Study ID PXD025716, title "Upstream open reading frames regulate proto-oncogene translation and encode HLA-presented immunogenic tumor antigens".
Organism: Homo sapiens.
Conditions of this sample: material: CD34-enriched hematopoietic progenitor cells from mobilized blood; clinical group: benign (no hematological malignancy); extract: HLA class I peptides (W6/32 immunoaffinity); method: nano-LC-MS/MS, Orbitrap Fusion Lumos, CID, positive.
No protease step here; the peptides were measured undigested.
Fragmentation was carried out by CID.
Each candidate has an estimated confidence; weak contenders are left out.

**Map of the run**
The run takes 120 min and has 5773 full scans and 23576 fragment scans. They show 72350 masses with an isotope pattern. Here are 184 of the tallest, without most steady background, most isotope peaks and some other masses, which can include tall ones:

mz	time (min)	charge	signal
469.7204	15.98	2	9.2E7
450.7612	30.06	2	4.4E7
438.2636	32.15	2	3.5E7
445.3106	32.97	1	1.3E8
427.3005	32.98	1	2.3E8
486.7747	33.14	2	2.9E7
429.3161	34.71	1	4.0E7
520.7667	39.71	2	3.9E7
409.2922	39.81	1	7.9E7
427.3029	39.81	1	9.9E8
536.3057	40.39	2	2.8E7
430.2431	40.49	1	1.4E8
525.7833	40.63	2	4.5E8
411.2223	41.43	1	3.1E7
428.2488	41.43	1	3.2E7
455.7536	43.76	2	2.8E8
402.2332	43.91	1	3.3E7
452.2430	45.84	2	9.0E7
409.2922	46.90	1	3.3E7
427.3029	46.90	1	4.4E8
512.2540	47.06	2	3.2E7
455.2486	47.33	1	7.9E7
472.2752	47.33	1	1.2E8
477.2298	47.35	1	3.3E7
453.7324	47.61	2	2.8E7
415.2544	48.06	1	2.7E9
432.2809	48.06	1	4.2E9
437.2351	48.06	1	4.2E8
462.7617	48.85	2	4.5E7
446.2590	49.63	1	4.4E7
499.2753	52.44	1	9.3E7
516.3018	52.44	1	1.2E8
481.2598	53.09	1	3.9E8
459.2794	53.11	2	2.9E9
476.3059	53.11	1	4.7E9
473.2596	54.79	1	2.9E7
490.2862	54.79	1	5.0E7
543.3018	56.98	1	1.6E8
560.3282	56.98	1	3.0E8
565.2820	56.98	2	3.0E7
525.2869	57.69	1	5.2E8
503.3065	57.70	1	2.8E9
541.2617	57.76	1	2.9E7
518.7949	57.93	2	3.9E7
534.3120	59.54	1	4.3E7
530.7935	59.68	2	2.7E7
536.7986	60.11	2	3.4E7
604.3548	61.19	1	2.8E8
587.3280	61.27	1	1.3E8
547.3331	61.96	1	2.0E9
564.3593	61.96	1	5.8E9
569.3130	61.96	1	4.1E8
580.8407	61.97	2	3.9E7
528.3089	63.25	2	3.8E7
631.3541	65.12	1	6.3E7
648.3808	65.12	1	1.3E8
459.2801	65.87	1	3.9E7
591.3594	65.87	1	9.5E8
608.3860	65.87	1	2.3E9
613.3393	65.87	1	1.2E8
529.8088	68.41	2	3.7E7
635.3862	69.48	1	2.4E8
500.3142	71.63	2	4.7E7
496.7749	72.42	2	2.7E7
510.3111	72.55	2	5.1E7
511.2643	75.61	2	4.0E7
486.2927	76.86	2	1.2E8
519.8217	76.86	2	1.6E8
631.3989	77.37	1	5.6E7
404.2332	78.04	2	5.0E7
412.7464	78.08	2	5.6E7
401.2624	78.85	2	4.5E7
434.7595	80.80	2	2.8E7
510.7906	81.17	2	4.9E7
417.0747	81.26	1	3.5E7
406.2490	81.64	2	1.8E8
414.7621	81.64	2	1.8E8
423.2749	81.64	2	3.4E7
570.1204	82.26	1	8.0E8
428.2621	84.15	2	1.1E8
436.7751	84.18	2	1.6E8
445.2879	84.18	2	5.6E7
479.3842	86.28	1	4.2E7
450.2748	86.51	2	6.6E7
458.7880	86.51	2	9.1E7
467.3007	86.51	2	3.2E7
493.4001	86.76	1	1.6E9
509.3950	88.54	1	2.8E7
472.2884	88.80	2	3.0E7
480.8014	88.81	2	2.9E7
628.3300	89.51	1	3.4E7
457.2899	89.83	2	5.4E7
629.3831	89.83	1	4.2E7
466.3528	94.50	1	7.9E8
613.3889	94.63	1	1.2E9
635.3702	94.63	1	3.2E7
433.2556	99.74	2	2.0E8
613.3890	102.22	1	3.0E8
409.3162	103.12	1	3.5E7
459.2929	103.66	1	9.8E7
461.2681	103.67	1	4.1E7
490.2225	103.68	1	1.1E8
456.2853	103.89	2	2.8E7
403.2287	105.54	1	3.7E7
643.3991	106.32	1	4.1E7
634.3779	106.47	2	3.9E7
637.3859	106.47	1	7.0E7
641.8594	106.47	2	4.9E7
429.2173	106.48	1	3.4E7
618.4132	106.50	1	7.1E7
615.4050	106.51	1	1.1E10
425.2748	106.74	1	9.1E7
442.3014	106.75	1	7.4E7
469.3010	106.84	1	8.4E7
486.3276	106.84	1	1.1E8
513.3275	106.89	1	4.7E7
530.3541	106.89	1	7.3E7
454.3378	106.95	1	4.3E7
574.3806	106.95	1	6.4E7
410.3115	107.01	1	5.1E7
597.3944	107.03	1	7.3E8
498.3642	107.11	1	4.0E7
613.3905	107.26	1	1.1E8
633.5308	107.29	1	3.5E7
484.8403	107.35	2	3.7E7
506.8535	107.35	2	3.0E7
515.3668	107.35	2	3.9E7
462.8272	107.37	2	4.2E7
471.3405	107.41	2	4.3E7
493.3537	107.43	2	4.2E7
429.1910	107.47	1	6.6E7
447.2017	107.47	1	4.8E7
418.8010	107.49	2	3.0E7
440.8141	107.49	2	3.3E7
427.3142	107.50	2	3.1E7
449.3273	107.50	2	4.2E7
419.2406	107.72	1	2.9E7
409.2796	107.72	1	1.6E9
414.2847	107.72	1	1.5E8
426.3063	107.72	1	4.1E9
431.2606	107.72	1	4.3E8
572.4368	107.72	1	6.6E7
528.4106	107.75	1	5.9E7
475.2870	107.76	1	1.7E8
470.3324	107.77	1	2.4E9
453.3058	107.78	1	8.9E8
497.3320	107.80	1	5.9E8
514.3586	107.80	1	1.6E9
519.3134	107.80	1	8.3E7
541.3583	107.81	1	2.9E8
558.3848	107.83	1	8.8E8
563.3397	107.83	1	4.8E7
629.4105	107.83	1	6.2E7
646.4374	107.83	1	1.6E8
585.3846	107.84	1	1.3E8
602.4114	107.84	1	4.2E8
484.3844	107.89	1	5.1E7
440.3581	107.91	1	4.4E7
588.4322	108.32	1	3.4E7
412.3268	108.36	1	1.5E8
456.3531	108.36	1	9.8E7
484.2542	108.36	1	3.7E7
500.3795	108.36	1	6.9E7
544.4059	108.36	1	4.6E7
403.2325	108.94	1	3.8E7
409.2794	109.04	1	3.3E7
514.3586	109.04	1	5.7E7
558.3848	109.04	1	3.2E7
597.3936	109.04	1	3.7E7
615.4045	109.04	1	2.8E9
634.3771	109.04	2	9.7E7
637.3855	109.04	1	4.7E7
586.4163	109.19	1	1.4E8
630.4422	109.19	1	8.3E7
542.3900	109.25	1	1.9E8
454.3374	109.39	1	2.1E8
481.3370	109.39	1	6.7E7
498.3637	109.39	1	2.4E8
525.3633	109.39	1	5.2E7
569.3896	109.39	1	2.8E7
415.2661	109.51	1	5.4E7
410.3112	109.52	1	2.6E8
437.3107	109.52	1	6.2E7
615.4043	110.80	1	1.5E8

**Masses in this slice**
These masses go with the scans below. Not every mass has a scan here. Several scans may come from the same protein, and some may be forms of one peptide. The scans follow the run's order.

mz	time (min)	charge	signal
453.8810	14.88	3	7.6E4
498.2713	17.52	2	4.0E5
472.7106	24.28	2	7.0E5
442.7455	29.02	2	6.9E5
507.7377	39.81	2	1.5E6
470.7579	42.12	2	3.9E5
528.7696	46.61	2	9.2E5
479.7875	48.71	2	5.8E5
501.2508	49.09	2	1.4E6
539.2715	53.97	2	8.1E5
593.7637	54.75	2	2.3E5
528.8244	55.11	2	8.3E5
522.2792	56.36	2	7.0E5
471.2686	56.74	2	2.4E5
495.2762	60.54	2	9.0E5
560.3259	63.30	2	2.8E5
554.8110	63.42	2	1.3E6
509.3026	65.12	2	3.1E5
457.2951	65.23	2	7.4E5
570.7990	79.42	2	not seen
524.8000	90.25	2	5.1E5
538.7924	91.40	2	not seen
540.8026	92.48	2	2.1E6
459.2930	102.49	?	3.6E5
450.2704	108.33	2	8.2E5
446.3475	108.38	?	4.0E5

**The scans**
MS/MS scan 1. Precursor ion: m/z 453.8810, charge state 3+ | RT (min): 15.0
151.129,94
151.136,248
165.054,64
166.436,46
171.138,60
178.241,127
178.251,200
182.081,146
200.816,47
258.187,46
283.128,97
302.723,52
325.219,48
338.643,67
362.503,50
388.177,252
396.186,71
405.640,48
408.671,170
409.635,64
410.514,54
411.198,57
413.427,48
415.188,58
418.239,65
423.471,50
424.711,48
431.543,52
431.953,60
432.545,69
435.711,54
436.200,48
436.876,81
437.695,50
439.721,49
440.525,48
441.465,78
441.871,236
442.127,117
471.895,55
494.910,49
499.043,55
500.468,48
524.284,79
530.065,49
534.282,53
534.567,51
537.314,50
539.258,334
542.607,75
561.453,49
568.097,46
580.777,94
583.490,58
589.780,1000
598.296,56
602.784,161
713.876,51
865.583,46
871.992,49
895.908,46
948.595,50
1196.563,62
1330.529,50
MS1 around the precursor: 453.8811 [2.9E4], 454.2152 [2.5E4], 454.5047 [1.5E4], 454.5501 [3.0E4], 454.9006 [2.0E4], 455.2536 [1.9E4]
Fragment matches: -
Shortlist: no peptide assigned

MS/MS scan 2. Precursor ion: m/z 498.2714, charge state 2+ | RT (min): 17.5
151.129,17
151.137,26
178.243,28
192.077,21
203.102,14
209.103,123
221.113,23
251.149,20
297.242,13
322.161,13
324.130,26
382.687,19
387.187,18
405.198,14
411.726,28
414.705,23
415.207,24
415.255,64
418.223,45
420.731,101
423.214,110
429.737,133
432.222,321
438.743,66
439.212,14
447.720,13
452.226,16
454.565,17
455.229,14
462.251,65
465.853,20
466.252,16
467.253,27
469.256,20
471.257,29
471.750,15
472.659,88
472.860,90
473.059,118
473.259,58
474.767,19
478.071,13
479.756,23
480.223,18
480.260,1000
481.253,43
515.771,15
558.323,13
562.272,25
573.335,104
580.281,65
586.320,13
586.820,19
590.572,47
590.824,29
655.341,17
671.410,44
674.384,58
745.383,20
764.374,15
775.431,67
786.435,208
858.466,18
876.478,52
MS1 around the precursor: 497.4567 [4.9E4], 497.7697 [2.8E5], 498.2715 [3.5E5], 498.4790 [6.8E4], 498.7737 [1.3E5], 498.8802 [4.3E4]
Fragment matches: 221.113 [y2] | 322.161 [y3] | 573.335 [b5] | 674.384 [b6] | 775.431 [b7] | 876.478 [b8] | 438.743 [b8++] | 203.102 [y2-H2O] | 405.198 [y4-H2O] | 858.466 [b8-H2O] | 429.737 [b8-H2O++]
Shortlist:
- TRTTITTTT - low
- RTTITTTTT - low
Another sequence also explains some of the peaks.
From: Myeloid-associated differentiation marker (MYADM, Q96S97), if the peptide is right
Probable co-eluting peptide: AHDKQPSVL (2+), giving 209.103 [b2] | 324.130 [b3] | 415.255 [y4] | 452.226 [b4] | 580.281 [b5] | 671.410 [y6] | 764.374 [b7] | 786.435 [y7]

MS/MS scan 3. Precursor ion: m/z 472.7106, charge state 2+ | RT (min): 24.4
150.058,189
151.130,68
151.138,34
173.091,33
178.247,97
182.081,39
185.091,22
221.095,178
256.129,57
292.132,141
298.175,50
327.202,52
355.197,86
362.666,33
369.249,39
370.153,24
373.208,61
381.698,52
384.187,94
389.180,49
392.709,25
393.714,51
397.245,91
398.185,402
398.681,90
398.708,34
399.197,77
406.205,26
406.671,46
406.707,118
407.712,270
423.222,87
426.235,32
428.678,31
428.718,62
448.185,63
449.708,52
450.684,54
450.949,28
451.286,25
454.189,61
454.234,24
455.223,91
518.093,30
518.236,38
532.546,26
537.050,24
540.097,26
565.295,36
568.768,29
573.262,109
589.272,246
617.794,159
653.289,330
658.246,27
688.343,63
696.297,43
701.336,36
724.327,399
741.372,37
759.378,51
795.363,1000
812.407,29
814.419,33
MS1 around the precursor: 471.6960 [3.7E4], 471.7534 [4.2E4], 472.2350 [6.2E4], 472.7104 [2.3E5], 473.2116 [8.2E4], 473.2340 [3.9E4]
Fragment matches: 150.058 [y1] | 221.095 [y2] | 292.132 [y3] | 653.289 [b6] | 724.327 [b7] | 362.666 [b7++] | 795.363 [b8] | 398.185 [b8++] | 389.180 [b8-H2O++]
Shortlist:
- THEDAVAAM - high
From: Heterogeneous nuclear ribonucleoprotein H (HNRNPH1, P31943) (or a close relative)

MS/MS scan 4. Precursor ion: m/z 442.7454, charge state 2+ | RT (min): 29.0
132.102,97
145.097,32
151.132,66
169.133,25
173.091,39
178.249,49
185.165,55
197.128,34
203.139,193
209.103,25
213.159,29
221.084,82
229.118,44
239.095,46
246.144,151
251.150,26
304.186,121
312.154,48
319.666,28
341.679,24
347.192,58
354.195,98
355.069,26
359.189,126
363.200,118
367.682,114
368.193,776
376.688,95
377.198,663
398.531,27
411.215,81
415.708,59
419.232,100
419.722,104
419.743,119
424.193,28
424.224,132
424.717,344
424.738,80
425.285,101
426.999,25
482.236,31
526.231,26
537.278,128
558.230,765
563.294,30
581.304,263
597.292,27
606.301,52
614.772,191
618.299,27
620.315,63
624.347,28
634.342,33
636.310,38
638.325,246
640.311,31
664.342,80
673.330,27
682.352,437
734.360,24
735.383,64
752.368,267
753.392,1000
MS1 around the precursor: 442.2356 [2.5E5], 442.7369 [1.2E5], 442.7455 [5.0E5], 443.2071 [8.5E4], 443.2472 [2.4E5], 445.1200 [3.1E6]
Fragment matches: 132.102 [y1] | 203.139 [y2] | 304.186 [y3] | 634.342 [y7] | 251.150 [b2] | 482.236 [b5] | 581.304 [b6] | 682.352 [b7] | 341.679 [b7++] | 753.392 [b8] | 377.198 [b8++] | 563.294 [b6-H2O] | 664.342 [b7-H2O] | 735.383 [b8-H2O] | 368.193 [b8-H2O++] | 145.097 [int(TA-CO)] | 173.091 [int(TA)]
Shortlist:
- IHSGSVTAL - very high
From: Telomerase protein component 1 (TEP1, Q99973)

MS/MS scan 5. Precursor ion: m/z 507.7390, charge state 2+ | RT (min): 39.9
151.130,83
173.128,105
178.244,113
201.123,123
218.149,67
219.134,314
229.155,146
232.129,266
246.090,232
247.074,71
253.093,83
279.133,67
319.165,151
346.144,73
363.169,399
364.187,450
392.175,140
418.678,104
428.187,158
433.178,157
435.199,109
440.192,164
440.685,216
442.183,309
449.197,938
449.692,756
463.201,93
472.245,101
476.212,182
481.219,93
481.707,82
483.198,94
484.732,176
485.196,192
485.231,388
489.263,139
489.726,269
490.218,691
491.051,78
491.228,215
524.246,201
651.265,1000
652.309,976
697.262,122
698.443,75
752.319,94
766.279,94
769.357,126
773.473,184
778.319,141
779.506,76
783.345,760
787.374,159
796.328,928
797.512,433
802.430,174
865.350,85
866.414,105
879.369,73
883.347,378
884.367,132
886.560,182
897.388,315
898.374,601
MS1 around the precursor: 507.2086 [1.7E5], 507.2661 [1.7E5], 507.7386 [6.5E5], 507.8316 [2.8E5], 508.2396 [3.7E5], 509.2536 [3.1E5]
Fragment matches: 232.129 [y2] | 363.169 [y3] | 491.228 [y4] | 253.093 [b2] | 524.246 [b5] | 652.309 [b6] | 783.345 [b7] | 392.175 [b7++] | 897.388 [b8] | 449.197 [b8++] | 346.144 [y3-NH3] | 879.369 [b8-H2O] | 440.192 [b8-H2O++] | 440.685 [b8-NH3++]
Shortlist:
- DHASIQMNV - very high
From: Small ribosomal subunit protein eS21 (RPS21, P63220)

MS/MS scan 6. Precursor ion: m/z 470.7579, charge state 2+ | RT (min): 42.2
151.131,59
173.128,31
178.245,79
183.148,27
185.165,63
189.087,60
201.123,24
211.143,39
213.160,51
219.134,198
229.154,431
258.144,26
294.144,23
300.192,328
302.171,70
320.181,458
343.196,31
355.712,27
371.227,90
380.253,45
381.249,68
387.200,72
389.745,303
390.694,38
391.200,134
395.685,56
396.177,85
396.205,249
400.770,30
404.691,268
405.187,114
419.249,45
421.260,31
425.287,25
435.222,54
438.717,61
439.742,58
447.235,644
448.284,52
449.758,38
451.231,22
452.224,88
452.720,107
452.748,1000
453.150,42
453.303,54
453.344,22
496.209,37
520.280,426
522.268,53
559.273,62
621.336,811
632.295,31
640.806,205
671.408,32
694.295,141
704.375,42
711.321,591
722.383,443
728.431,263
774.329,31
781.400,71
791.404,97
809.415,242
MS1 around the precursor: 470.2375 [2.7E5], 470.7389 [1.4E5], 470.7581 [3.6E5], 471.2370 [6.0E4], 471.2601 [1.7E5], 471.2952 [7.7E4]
Fragment matches: 219.134 [y2] | 320.181 [y3] | 419.249 [y4] | 451.231 [b4] | 522.268 [b5] | 621.336 [b6] | 722.383 [b7] | 809.415 [b8] | 201.123 [y2-H2O] | 302.171 [y3-H2O] | 704.375 [b7-H2O] | 791.404 [b8-H2O] | 396.205 [b8-H2O++]
Shortlist:
- AHLEAVTSL - very high
From: Striatin (STRN, O43815)

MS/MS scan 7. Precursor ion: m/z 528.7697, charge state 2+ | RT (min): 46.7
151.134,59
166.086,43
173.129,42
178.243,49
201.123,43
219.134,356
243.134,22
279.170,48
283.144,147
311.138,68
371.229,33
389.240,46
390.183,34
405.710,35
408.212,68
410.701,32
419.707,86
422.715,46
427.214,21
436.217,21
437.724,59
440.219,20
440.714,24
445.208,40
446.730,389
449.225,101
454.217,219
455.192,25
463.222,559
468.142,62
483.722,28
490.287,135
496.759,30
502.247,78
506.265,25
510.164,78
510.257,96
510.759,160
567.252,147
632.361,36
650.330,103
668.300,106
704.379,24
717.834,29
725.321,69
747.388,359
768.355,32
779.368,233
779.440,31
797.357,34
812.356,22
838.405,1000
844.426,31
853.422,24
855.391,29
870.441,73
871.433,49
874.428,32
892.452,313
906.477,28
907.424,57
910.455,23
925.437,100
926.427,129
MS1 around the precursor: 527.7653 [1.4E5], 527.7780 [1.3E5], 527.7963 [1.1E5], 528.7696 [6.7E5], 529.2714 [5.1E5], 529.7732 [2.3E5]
Fragment matches: 219.134 [y2] | 389.240 [y4] | 490.287 [y5] | 567.252 [b6] | 668.300 [b7] | 725.321 [b8] | 838.405 [b9] | 419.707 [b9++] | 925.437 [b10] | 463.222 [b10++] | 201.123 [y2-H2O] | 371.229 [y4-H2O] | 410.701 [b9-H2O++] | 907.424 [b10-H2O] | 454.217 [b10-H2O++]
Shortlist:
- GHADSVTGLSL - very high
From: U5 small nuclear ribonucleoprotein 40 kDa protein (SNRNP40, Q96DI7)

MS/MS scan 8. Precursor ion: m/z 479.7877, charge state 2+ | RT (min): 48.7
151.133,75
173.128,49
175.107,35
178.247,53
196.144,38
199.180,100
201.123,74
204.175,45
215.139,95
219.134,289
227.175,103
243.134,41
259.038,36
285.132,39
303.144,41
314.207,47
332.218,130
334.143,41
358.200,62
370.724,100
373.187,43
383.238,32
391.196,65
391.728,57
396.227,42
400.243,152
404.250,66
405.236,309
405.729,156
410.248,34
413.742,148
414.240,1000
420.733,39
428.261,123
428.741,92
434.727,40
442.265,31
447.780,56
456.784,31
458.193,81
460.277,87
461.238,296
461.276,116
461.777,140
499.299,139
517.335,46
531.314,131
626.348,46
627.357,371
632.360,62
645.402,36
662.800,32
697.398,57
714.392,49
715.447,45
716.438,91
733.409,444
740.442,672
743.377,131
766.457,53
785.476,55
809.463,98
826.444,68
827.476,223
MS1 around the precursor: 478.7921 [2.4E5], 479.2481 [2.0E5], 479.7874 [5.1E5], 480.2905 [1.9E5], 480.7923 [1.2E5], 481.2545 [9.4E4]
Fragment matches: 219.134 [y2] | 332.218 [y3] | 460.277 [y4] | 531.314 [y5] | 428.261 [b4] | 499.299 [b5] | 627.357 [b6] | 740.442 [b7] | 370.724 [b7++] | 827.476 [b8] | 414.240 [b8++] | 201.123 [y2-H2O] | 314.207 [y3-H2O] | 442.265 [y4-H2O] | 410.248 [b4-H2O] | 809.463 [b8-H2O] | 405.236 [b8-H2O++] | 405.729 [b8-NH3++]
Shortlist:
- SRALAQLSL - very high
From: Nicotinate phosphoribosyltransferase (NAPRT, Q6XQN6)
Probable co-eluting peptide: ILTDITKGV (2+), giving 175.107 [y2] | 227.175 [b2] | 404.250 [y4] | 517.335 [y5] | 632.360 [y6] | 733.409 [y7] | 785.476 [b7]

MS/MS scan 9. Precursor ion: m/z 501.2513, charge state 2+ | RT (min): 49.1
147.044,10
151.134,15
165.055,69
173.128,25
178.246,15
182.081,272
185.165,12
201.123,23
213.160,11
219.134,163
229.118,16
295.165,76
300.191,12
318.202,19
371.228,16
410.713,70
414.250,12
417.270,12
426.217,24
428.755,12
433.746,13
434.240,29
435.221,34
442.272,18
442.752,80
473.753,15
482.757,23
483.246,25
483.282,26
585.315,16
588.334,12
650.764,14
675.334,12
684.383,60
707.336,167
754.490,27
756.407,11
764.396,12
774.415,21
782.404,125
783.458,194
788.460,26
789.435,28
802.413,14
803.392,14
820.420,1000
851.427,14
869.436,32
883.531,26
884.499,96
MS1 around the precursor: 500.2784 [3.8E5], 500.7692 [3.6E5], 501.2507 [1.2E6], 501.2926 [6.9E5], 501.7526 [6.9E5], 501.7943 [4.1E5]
Fragment matches: 182.081 [y1] | 295.165 [y2] | 675.334 [y6] | 803.392 [y7] | 707.336 [b7] | 820.420 [b8] | 802.413 [b8-H2O]
Shortlist:
- TPQGPPEIY - very high
From: Protein CDV3 homolog (CDV3, Q9UKY7)
Probable co-eluting peptide: KVWGNVVTV (2+), giving 219.134 [y2] | 318.202 [y3] | 414.250 [b3] | 417.270 [y4] | 585.315 [b5] | 588.334 [y6] | 684.383 [b6] | 774.415 [y7] | 884.499 [b8]

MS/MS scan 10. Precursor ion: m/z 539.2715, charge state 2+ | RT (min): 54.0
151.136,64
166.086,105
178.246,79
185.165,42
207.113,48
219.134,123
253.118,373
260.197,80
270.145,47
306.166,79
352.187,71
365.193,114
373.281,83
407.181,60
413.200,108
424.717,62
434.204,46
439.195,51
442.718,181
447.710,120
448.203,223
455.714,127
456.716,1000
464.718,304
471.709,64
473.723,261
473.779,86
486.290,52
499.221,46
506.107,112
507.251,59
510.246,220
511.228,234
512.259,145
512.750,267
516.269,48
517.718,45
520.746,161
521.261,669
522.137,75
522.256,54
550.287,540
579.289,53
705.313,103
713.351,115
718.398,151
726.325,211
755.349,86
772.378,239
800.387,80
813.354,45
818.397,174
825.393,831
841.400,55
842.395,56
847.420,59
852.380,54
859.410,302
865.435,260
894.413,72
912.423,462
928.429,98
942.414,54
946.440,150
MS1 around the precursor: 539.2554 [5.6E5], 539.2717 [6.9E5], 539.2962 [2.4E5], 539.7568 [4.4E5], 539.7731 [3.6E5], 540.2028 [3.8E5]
Fragment matches: 219.134 [y2] | 306.166 [y3] | 550.287 [y5] | 713.351 [y6] | 365.193 [b3] | 772.378 [b6] | 859.410 [b7] | 946.440 [b8] | 473.723 [b8++] | 510.246 [b4-H2O] | 511.228 [b4-NH3] | 755.349 [b6-NH3] | 841.400 [b7-H2O] | 928.429 [b8-H2O] | 464.718 [b8-H2O++]
Shortlist:
- QHVYPFSSL - very high
From: Protein PML (PML, P29590)
Probable co-eluting peptide: NVHDIM(ox)VSF (2+), giving 166.086 [y1] | 253.118 [y2] | 352.187 [y3] | 499.221 [y4] | 579.289 [b5] | 726.325 [b6] | 825.393 [b7] | 912.423 [b8]

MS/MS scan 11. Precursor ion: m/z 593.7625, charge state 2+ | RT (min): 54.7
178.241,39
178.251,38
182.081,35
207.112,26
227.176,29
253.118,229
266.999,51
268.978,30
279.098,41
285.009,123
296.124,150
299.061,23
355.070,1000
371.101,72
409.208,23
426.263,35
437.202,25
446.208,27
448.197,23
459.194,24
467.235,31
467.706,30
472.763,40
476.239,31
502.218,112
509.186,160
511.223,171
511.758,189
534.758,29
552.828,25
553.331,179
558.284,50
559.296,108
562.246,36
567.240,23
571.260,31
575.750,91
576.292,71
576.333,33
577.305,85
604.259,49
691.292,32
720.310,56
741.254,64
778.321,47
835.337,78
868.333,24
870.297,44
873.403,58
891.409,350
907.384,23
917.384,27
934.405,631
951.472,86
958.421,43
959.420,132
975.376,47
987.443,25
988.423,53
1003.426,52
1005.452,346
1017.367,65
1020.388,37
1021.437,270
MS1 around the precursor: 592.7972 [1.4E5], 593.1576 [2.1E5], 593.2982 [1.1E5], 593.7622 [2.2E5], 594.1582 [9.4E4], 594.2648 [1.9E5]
Fragment matches: 253.118 [y2] | 448.197 [b3] | 562.246 [b4] | 720.310 [b6] | 835.337 [b7] | 934.405 [b8] | 467.706 [b8++] | 1021.437 [b9] | 511.223 [b9++] | 917.384 [b8-NH3] | 459.194 [b8-NH3++] | 1003.426 [b9-H2O] | 502.218 [b9-H2O++]
Shortlist:
- FHYNGTDVSF - very high
From: RNA-binding E3 ubiquitin-protein ligase MEX3C (MEX3C, Q5U5Q3)
Probable co-eluting peptide: FPTEESSINY (2+), giving 182.081 [y1] | 296.124 [y2] | 409.208 [y3] | 604.259 [b5] | 691.292 [b6] | 778.321 [b7] | 891.409 [b8] | 1005.452 [b9]

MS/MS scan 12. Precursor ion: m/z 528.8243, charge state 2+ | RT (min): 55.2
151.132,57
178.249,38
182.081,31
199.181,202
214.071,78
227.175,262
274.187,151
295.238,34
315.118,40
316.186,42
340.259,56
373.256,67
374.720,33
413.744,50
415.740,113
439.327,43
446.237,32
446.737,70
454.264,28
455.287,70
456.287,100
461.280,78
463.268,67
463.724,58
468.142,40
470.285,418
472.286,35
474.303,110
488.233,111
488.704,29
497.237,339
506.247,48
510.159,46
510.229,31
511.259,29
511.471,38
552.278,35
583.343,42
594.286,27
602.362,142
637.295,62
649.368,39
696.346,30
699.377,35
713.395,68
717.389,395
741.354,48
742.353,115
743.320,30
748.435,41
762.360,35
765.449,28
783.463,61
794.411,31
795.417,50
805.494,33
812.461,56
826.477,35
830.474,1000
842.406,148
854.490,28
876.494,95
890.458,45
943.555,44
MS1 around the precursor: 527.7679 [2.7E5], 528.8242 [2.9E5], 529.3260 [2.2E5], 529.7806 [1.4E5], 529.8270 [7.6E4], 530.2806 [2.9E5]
Fragment matches: 274.187 [y2] | 373.256 [y3] | 474.303 [y4] | 602.362 [y5] | 717.389 [y6] | 830.474 [y7] | 415.740 [y7++] | 943.555 [y8] | 472.286 [y8++] | 227.175 [b2] | 340.259 [b3] | 455.287 [b4] | 583.343 [b5] | 783.463 [b7] | 470.285 [b8++] | 699.377 [y6-H2O] | 812.461 [y7-H2O] | 765.449 [b7-H2O] | 461.280 [b8-H2O++] | 199.181 [a2]
Shortlist:
- ILLDQTVRV - very high
From: Protein virilizer homolog (VIRMA, Q69YN4)

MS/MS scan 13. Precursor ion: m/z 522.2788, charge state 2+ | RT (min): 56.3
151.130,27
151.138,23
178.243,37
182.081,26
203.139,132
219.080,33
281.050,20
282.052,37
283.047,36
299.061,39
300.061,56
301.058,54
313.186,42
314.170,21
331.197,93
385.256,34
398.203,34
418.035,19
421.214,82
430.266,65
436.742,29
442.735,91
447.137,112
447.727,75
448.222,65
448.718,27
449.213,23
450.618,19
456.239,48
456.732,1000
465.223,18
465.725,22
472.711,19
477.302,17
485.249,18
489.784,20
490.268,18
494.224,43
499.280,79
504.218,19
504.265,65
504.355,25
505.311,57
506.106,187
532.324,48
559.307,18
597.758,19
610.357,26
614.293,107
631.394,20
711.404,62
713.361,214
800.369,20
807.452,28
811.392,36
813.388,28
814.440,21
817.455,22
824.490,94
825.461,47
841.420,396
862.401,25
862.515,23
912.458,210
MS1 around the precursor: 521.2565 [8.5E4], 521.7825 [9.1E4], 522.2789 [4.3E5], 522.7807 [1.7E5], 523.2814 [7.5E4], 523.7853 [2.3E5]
Fragment matches: 203.139 [y2] | 331.197 [y3] | 430.266 [y4] | 559.307 [y5] | 485.249 [b4] | 614.293 [b5] | 713.361 [b6] | 841.420 [b7] | 421.214 [b7++] | 912.458 [b8] | 456.732 [b8++] | 313.186 [y3-H2O] | 314.170 [y3-NH3] | 447.727 [b8-H2O++] | 448.222 [b8-NH3++]
Shortlist:
- SHIFEVQAL - very high
From: NFX1-type zinc finger-containing protein 1 (ZNFX1, Q9P2E3)

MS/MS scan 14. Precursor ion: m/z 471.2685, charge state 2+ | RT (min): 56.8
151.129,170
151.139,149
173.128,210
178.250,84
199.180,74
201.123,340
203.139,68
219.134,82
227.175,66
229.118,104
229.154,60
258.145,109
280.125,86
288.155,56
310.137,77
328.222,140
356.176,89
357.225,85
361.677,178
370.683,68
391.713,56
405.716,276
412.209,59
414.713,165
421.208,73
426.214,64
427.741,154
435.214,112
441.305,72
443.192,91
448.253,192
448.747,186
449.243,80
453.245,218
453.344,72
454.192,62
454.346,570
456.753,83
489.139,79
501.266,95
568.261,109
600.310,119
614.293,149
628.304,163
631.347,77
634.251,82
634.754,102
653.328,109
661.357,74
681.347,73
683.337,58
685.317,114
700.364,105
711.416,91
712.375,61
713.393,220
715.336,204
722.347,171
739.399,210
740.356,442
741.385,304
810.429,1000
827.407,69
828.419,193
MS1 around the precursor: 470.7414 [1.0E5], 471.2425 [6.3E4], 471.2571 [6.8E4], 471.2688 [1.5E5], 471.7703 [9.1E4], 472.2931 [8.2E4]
Fragment matches: 203.139 [y2] | 739.399 [b7] | 810.429 [b8] | 600.310 [y6-H2O] | 713.393 [y7-H2O]
Shortlist:
- LPLASQEAL - high
From: Dolichyl-diphosphooligosaccharide--protein glycosyltransferase subunit 2 (RPN2, P04844)

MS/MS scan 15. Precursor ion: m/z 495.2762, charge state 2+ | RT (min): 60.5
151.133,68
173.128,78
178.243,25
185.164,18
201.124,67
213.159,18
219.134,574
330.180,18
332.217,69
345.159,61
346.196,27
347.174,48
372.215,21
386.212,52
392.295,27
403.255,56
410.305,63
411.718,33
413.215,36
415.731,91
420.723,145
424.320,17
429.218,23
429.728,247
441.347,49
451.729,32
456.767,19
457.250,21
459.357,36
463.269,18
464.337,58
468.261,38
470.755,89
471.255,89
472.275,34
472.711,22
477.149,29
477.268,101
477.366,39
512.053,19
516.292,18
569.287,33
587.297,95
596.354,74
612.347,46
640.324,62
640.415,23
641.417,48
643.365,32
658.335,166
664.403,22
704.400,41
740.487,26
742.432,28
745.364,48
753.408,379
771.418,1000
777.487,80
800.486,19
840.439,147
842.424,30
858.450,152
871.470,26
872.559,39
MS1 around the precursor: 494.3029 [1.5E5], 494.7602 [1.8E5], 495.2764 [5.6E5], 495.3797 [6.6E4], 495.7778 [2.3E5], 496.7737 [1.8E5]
Fragment matches: 219.134 [y2] | 332.217 [y3] | 403.255 [y4] | 704.400 [y7] | 587.297 [b5] | 658.335 [b6] | 771.418 [b7] | 386.212 [b7++] | 858.450 [b8] | 429.728 [b8++] | 201.124 [y2-H2O] | 569.287 [b5-H2O] | 640.324 [b6-H2O] | 753.408 [b7-H2O] | 840.439 [b8-H2O] | 420.723 [b8-H2O++]
Shortlist:
- ERMGLAISL - very high
From: ATP-dependent RNA helicase DDX1 (DDX1, Q92499)

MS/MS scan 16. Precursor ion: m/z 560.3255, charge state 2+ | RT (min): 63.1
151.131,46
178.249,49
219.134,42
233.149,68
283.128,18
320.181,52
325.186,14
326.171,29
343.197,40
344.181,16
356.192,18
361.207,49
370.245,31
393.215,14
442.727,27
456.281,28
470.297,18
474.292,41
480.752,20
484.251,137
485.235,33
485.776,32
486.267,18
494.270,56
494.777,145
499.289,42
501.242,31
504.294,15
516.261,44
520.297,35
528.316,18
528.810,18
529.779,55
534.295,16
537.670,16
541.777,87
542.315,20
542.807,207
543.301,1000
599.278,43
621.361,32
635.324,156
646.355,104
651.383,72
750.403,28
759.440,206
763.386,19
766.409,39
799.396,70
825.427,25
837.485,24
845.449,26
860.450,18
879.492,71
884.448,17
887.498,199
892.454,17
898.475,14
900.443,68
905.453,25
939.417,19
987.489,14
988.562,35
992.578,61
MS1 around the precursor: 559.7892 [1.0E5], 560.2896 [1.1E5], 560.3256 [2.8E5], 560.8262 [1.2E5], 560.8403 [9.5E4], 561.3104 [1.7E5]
Fragment matches: 233.149 [y2] | 361.207 [y3] | 474.292 [y4] | 621.361 [y5] | 750.403 [y6] | 370.245 [b3] | 499.289 [b4] | 646.355 [b5] | 759.440 [b6] | 887.498 [b7] | 494.777 [b8++] | 343.197 [y3-H2O] | 344.181 [y3-NH3] | 456.281 [y4-H2O] | 860.450 [y7-H2O] | 485.776 [b8-H2O++] | 486.267 [b8-NH3++]
Shortlist:
- KLQEFLQTL - very high
From: Fanconi anemia group I protein (FANCI, Q9NVI1)
Probable co-eluting peptide: KLLDIRSYL (2+), giving 470.297 [b4] | 651.383 [y5] | 766.409 [y6] | 879.492 [y7] | 992.578 [y8]

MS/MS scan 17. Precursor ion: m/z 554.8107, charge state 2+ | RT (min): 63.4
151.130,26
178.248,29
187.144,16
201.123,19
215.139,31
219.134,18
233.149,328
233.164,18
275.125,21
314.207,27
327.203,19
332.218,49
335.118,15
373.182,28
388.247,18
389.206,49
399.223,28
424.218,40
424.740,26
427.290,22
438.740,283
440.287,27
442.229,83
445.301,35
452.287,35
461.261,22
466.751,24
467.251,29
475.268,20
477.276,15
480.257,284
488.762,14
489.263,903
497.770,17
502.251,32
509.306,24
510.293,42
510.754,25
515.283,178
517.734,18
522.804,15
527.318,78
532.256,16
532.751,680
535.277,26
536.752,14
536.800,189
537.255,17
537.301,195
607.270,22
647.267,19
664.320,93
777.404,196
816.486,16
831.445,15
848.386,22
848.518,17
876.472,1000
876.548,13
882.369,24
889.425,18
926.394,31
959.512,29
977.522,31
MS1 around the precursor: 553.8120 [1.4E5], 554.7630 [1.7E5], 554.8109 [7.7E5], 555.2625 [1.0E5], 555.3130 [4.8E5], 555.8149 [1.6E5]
Fragment matches: 233.149 [y2] | 332.218 [y3] | 445.301 [y4] | 275.125 [b2] | 535.277 [b4] | 664.320 [b5] | 777.404 [b6] | 389.206 [b6++] | 876.472 [b7] | 438.740 [b7++] | 977.522 [b8] | 489.263 [b8++] | 215.139 [y2-H2O] | 314.207 [y3-H2O] | 427.290 [y4-H2O] | 816.486 [y7-H2O] | 477.276 [y8-H2O++] | 959.512 [b8-H2O] | 480.257 [b8-H2O++] | 201.123 [int(VT)]
Shortlist:
- HHFLELVTL - very high
From: Protein virilizer homolog (VIRMA, Q69YN4)

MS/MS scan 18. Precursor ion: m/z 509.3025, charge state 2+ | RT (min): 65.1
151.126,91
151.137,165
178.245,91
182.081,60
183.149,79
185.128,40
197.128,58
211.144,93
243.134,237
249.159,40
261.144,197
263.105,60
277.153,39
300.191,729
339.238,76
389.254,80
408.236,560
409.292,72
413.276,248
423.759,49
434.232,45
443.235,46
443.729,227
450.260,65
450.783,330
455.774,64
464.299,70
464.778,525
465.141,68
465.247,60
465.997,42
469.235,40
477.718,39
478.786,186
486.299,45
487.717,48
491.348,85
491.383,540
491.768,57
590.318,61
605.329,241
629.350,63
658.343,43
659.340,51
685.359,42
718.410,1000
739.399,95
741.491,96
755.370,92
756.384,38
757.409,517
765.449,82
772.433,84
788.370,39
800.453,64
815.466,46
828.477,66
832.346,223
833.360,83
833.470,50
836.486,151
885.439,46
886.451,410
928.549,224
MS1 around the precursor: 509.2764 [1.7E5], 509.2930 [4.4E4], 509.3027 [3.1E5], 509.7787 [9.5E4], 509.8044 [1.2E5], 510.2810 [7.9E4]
Fragment matches: 300.191 [y3] | 413.276 [y4] | 629.350 [y6] | 389.254 [b3] | 605.329 [b5] | 718.410 [b6] | 815.466 [b7] | 408.236 [b7++] | 928.549 [b8] | 464.778 [b8++] | 185.128 [y2-H2O] | 455.774 [b8-H2O++]
Shortlist:
- KLFSELPLA - very high
From: Small ribosomal subunit protein mS33 (MRPS33, Q9Y291)

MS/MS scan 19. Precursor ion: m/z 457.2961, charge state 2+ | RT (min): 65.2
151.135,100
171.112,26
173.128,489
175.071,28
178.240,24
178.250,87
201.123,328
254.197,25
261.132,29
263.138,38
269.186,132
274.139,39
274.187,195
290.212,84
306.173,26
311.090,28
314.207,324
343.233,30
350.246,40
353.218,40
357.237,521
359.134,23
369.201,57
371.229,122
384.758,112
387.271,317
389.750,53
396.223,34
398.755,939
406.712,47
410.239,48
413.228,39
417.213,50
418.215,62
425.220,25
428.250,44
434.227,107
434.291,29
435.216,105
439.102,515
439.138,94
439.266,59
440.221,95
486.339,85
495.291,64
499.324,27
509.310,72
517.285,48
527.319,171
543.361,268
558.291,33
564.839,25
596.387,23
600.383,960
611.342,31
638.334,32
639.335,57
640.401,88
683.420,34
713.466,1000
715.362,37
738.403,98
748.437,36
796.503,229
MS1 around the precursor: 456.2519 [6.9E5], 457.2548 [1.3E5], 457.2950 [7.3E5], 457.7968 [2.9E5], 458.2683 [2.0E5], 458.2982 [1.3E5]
Fragment matches: 274.187 [y2] | 387.271 [y3] | 486.339 [y4] | 543.361 [y5] | 600.383 [y6] | 713.466 [y7] | 357.237 [y7++] | 201.123 [b2] | 314.207 [b3] | 371.229 [b4] | 428.250 [b5] | 527.319 [b6] | 640.401 [b7] | 796.503 [b8] | 398.755 [b8++] | 353.218 [b4-H2O] | 410.239 [b5-H2O] | 509.310 [b6-H2O] | 389.750 [b8-H2O++] | 173.128 [a2] | 343.233 [a4] | 499.324 [a6] | 171.112 [int(LG)]
Shortlist:
- SLLGGVLRV - very high
From: Dedicator of cytokinesis protein 8 (DOCK8, Q8NF50)

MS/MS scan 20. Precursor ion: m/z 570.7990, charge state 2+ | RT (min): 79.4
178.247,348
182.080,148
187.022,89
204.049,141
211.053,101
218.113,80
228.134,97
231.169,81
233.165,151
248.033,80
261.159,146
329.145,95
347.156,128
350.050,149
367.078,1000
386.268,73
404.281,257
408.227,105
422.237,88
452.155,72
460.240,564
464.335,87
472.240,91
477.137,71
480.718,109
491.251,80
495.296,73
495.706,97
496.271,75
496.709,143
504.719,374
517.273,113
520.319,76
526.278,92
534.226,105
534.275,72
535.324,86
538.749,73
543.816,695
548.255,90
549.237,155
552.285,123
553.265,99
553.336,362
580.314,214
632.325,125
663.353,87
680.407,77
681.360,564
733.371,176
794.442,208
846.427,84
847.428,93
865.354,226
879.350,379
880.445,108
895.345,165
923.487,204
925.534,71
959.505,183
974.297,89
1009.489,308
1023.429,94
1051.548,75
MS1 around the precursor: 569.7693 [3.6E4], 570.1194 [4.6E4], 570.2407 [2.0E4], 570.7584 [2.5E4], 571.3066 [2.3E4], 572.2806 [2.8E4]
Fragment matches: 218.113 [y2] | 347.156 [y3] | 460.240 [y4] | 632.325 [y6] | 733.371 [y7] | 880.445 [y8] | 261.159 [b2] | 408.227 [b3] | 580.314 [b5] | 681.360 [b6] | 794.442 [b7] | 923.487 [b8] | 1051.548 [b9] | 329.145 [y3-H2O] | 663.353 [b6-H2O] | 233.165 [a2] | 472.240 [int(TLEQ)]
Shortlist:
- FLFTATLEQA - very high
From: Bifunctional polynucleotide phosphatase/kinase (PNKP, Q96T60)

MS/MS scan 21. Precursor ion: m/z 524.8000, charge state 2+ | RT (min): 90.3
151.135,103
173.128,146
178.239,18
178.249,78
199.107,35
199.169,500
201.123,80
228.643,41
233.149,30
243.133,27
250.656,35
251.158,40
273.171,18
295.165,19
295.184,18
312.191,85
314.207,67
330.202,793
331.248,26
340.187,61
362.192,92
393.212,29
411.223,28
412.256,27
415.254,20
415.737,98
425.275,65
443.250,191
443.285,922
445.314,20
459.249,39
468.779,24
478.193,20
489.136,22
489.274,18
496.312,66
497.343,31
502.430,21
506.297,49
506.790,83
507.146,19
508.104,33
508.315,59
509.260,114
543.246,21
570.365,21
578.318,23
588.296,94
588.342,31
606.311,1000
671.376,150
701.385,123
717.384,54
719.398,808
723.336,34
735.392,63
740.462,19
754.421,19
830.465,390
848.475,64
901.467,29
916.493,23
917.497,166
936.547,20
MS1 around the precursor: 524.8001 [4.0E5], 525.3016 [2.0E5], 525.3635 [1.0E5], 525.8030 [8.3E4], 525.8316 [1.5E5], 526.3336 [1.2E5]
Fragment matches: 233.149 [y2] | 330.202 [y3] | 443.285 [y4] | 735.392 [y6] | 848.475 [y7] | 201.123 [b2] | 314.207 [b3] | 443.250 [b4] | 606.311 [b5] | 719.398 [b6] | 917.497 [b8] | 312.191 [y3-H2O] | 425.275 [y4-H2O] | 588.342 [y5-H2O] | 717.384 [y6-H2O] | 830.465 [y7-H2O] | 588.296 [b5-H2O] | 701.385 [b6-H2O] | 173.128 [a2] | 415.254 [a4] | 578.318 [a5] | 199.107 [int(PT)] | 243.133 [int(IE)]
Shortlist:
- SIIEYLPTL - very high
From: ATPase family AAA domain-containing protein 5 (ATAD5, Q96QE3)

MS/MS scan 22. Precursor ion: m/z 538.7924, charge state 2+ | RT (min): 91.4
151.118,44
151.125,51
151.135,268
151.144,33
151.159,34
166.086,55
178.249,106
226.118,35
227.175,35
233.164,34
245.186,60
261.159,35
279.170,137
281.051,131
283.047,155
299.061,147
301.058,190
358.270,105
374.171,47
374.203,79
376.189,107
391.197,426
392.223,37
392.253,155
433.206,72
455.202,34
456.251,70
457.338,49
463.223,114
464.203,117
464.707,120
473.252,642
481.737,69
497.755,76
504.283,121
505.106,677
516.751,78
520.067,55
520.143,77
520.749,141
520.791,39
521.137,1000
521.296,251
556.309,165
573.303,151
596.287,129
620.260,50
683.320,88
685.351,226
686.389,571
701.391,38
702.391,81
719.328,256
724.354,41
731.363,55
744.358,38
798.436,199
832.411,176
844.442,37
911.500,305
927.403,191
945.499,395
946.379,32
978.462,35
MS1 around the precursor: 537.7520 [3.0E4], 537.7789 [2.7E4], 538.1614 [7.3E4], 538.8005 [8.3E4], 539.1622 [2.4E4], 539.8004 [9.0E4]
Fragment matches: 166.086 [y1] | 391.197 [y3] | 504.283 [y4] | 573.303 [b5] | 686.389 [b6] | 911.500 [b8] | 374.171 [y3-NH3]
Shortlist:
- FPSLQLPQF - high
From: Dedicator of cytokinesis protein 8 (DOCK8, Q8NF50)

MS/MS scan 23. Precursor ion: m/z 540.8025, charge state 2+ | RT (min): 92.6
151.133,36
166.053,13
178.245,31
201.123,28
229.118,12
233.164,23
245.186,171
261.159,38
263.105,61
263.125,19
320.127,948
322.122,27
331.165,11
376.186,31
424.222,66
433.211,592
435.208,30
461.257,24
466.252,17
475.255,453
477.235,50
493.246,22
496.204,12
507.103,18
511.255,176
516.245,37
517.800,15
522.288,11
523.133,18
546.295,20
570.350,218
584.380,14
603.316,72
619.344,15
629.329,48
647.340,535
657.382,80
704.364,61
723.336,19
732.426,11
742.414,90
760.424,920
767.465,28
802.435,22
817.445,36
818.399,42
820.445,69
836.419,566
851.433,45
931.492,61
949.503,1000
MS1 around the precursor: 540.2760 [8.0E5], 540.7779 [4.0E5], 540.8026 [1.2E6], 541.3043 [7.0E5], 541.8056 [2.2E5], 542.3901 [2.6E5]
Fragment matches: 245.186 [y2] | 820.445 [y7] | 261.159 [b2] | 723.336 [b6] | 836.419 [b7] | 949.503 [b8] | 802.435 [y7-H2O] | 931.492 [b8-H2O] | 233.164 [a2]
Shortlist:
- LFEADFILL - moderate
From: Polyunsaturated fatty acid lipoxygenase ALOX12 (ALOX12, P18054), if the peptide is right
Probable co-eluting peptide: DIFTGLIGPM(ox) (2+), giving 166.053 [y1] | 229.118 [b2] | 263.105 [y2] | 320.127 [y3] | 376.186 [b3] | 433.211 [y4] | 477.235 [b4] | 546.295 [y5] | 603.316 [y6] | 647.340 [b6] | 704.364 [y7] | 760.424 [b7] | 817.445 [b8] | 851.433 [y8]

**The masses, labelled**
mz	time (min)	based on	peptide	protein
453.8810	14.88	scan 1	unassigned	-
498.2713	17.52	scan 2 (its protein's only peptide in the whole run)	TRTTITTTT (uncertain)	MYADM, if the peptide is right (rests on one peptide)
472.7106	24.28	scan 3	THEDAVAAM	HNRNPH1 (or a close relative)
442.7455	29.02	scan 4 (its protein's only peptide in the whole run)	IHSGSVTAL	TEP1 (rests on one peptide)
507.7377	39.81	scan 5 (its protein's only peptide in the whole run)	DHASIQMNV	RPS21 (rests on one peptide)
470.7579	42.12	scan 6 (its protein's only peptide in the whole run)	AHLEAVTSL	STRN (rests on one peptide)
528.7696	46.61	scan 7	GHADSVTGLSL	SNRNP40
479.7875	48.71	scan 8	SRALAQLSL	NAPRT
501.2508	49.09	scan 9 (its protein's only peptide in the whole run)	TPQGPPEIY	CDV3 (rests on one peptide)
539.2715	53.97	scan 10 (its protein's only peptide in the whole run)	QHVYPFSSL	PML (rests on one peptide)
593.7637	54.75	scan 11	FHYNGTDVSF	MEX3C
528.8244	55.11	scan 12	ILLDQTVRV	VIRMA
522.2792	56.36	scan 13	SHIFEVQAL	ZNFX1
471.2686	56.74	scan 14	LPLASQEAL	RPN2
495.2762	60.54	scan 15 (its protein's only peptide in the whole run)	ERMGLAISL	DDX1 (rests on one peptide)
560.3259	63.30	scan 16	KLQEFLQTL	FANCI
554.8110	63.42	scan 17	HHFLELVTL	VIRMA
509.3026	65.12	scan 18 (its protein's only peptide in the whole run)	KLFSELPLA	MRPS33 (rests on one peptide)
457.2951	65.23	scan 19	SLLGGVLRV	DOCK8
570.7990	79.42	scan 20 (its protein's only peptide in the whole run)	FLFTATLEQA	PNKP (rests on one peptide)
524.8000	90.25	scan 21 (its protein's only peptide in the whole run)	SIIEYLPTL	ATAD5 (rests on one peptide)
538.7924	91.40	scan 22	FPSLQLPQF	DOCK8
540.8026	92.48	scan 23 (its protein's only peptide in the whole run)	LFEADFILL (uncertain)	ALOX12, if the peptide is right (rests on one peptide)
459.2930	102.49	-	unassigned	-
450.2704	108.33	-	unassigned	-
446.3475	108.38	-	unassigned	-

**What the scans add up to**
- Scans 12 and 17: 2 peptides of Protein virilizer homolog (VIRMA, Q69YN4). These scans cover residues 538-546 and 679-687 of its 1812 residues.
- Scans 19 and 22: 2 peptides of Dedicator of cytokinesis protein 8 (DOCK8, Q8NF50). These scans cover residues 47-55 and 1456-1464 of its 2099 residues.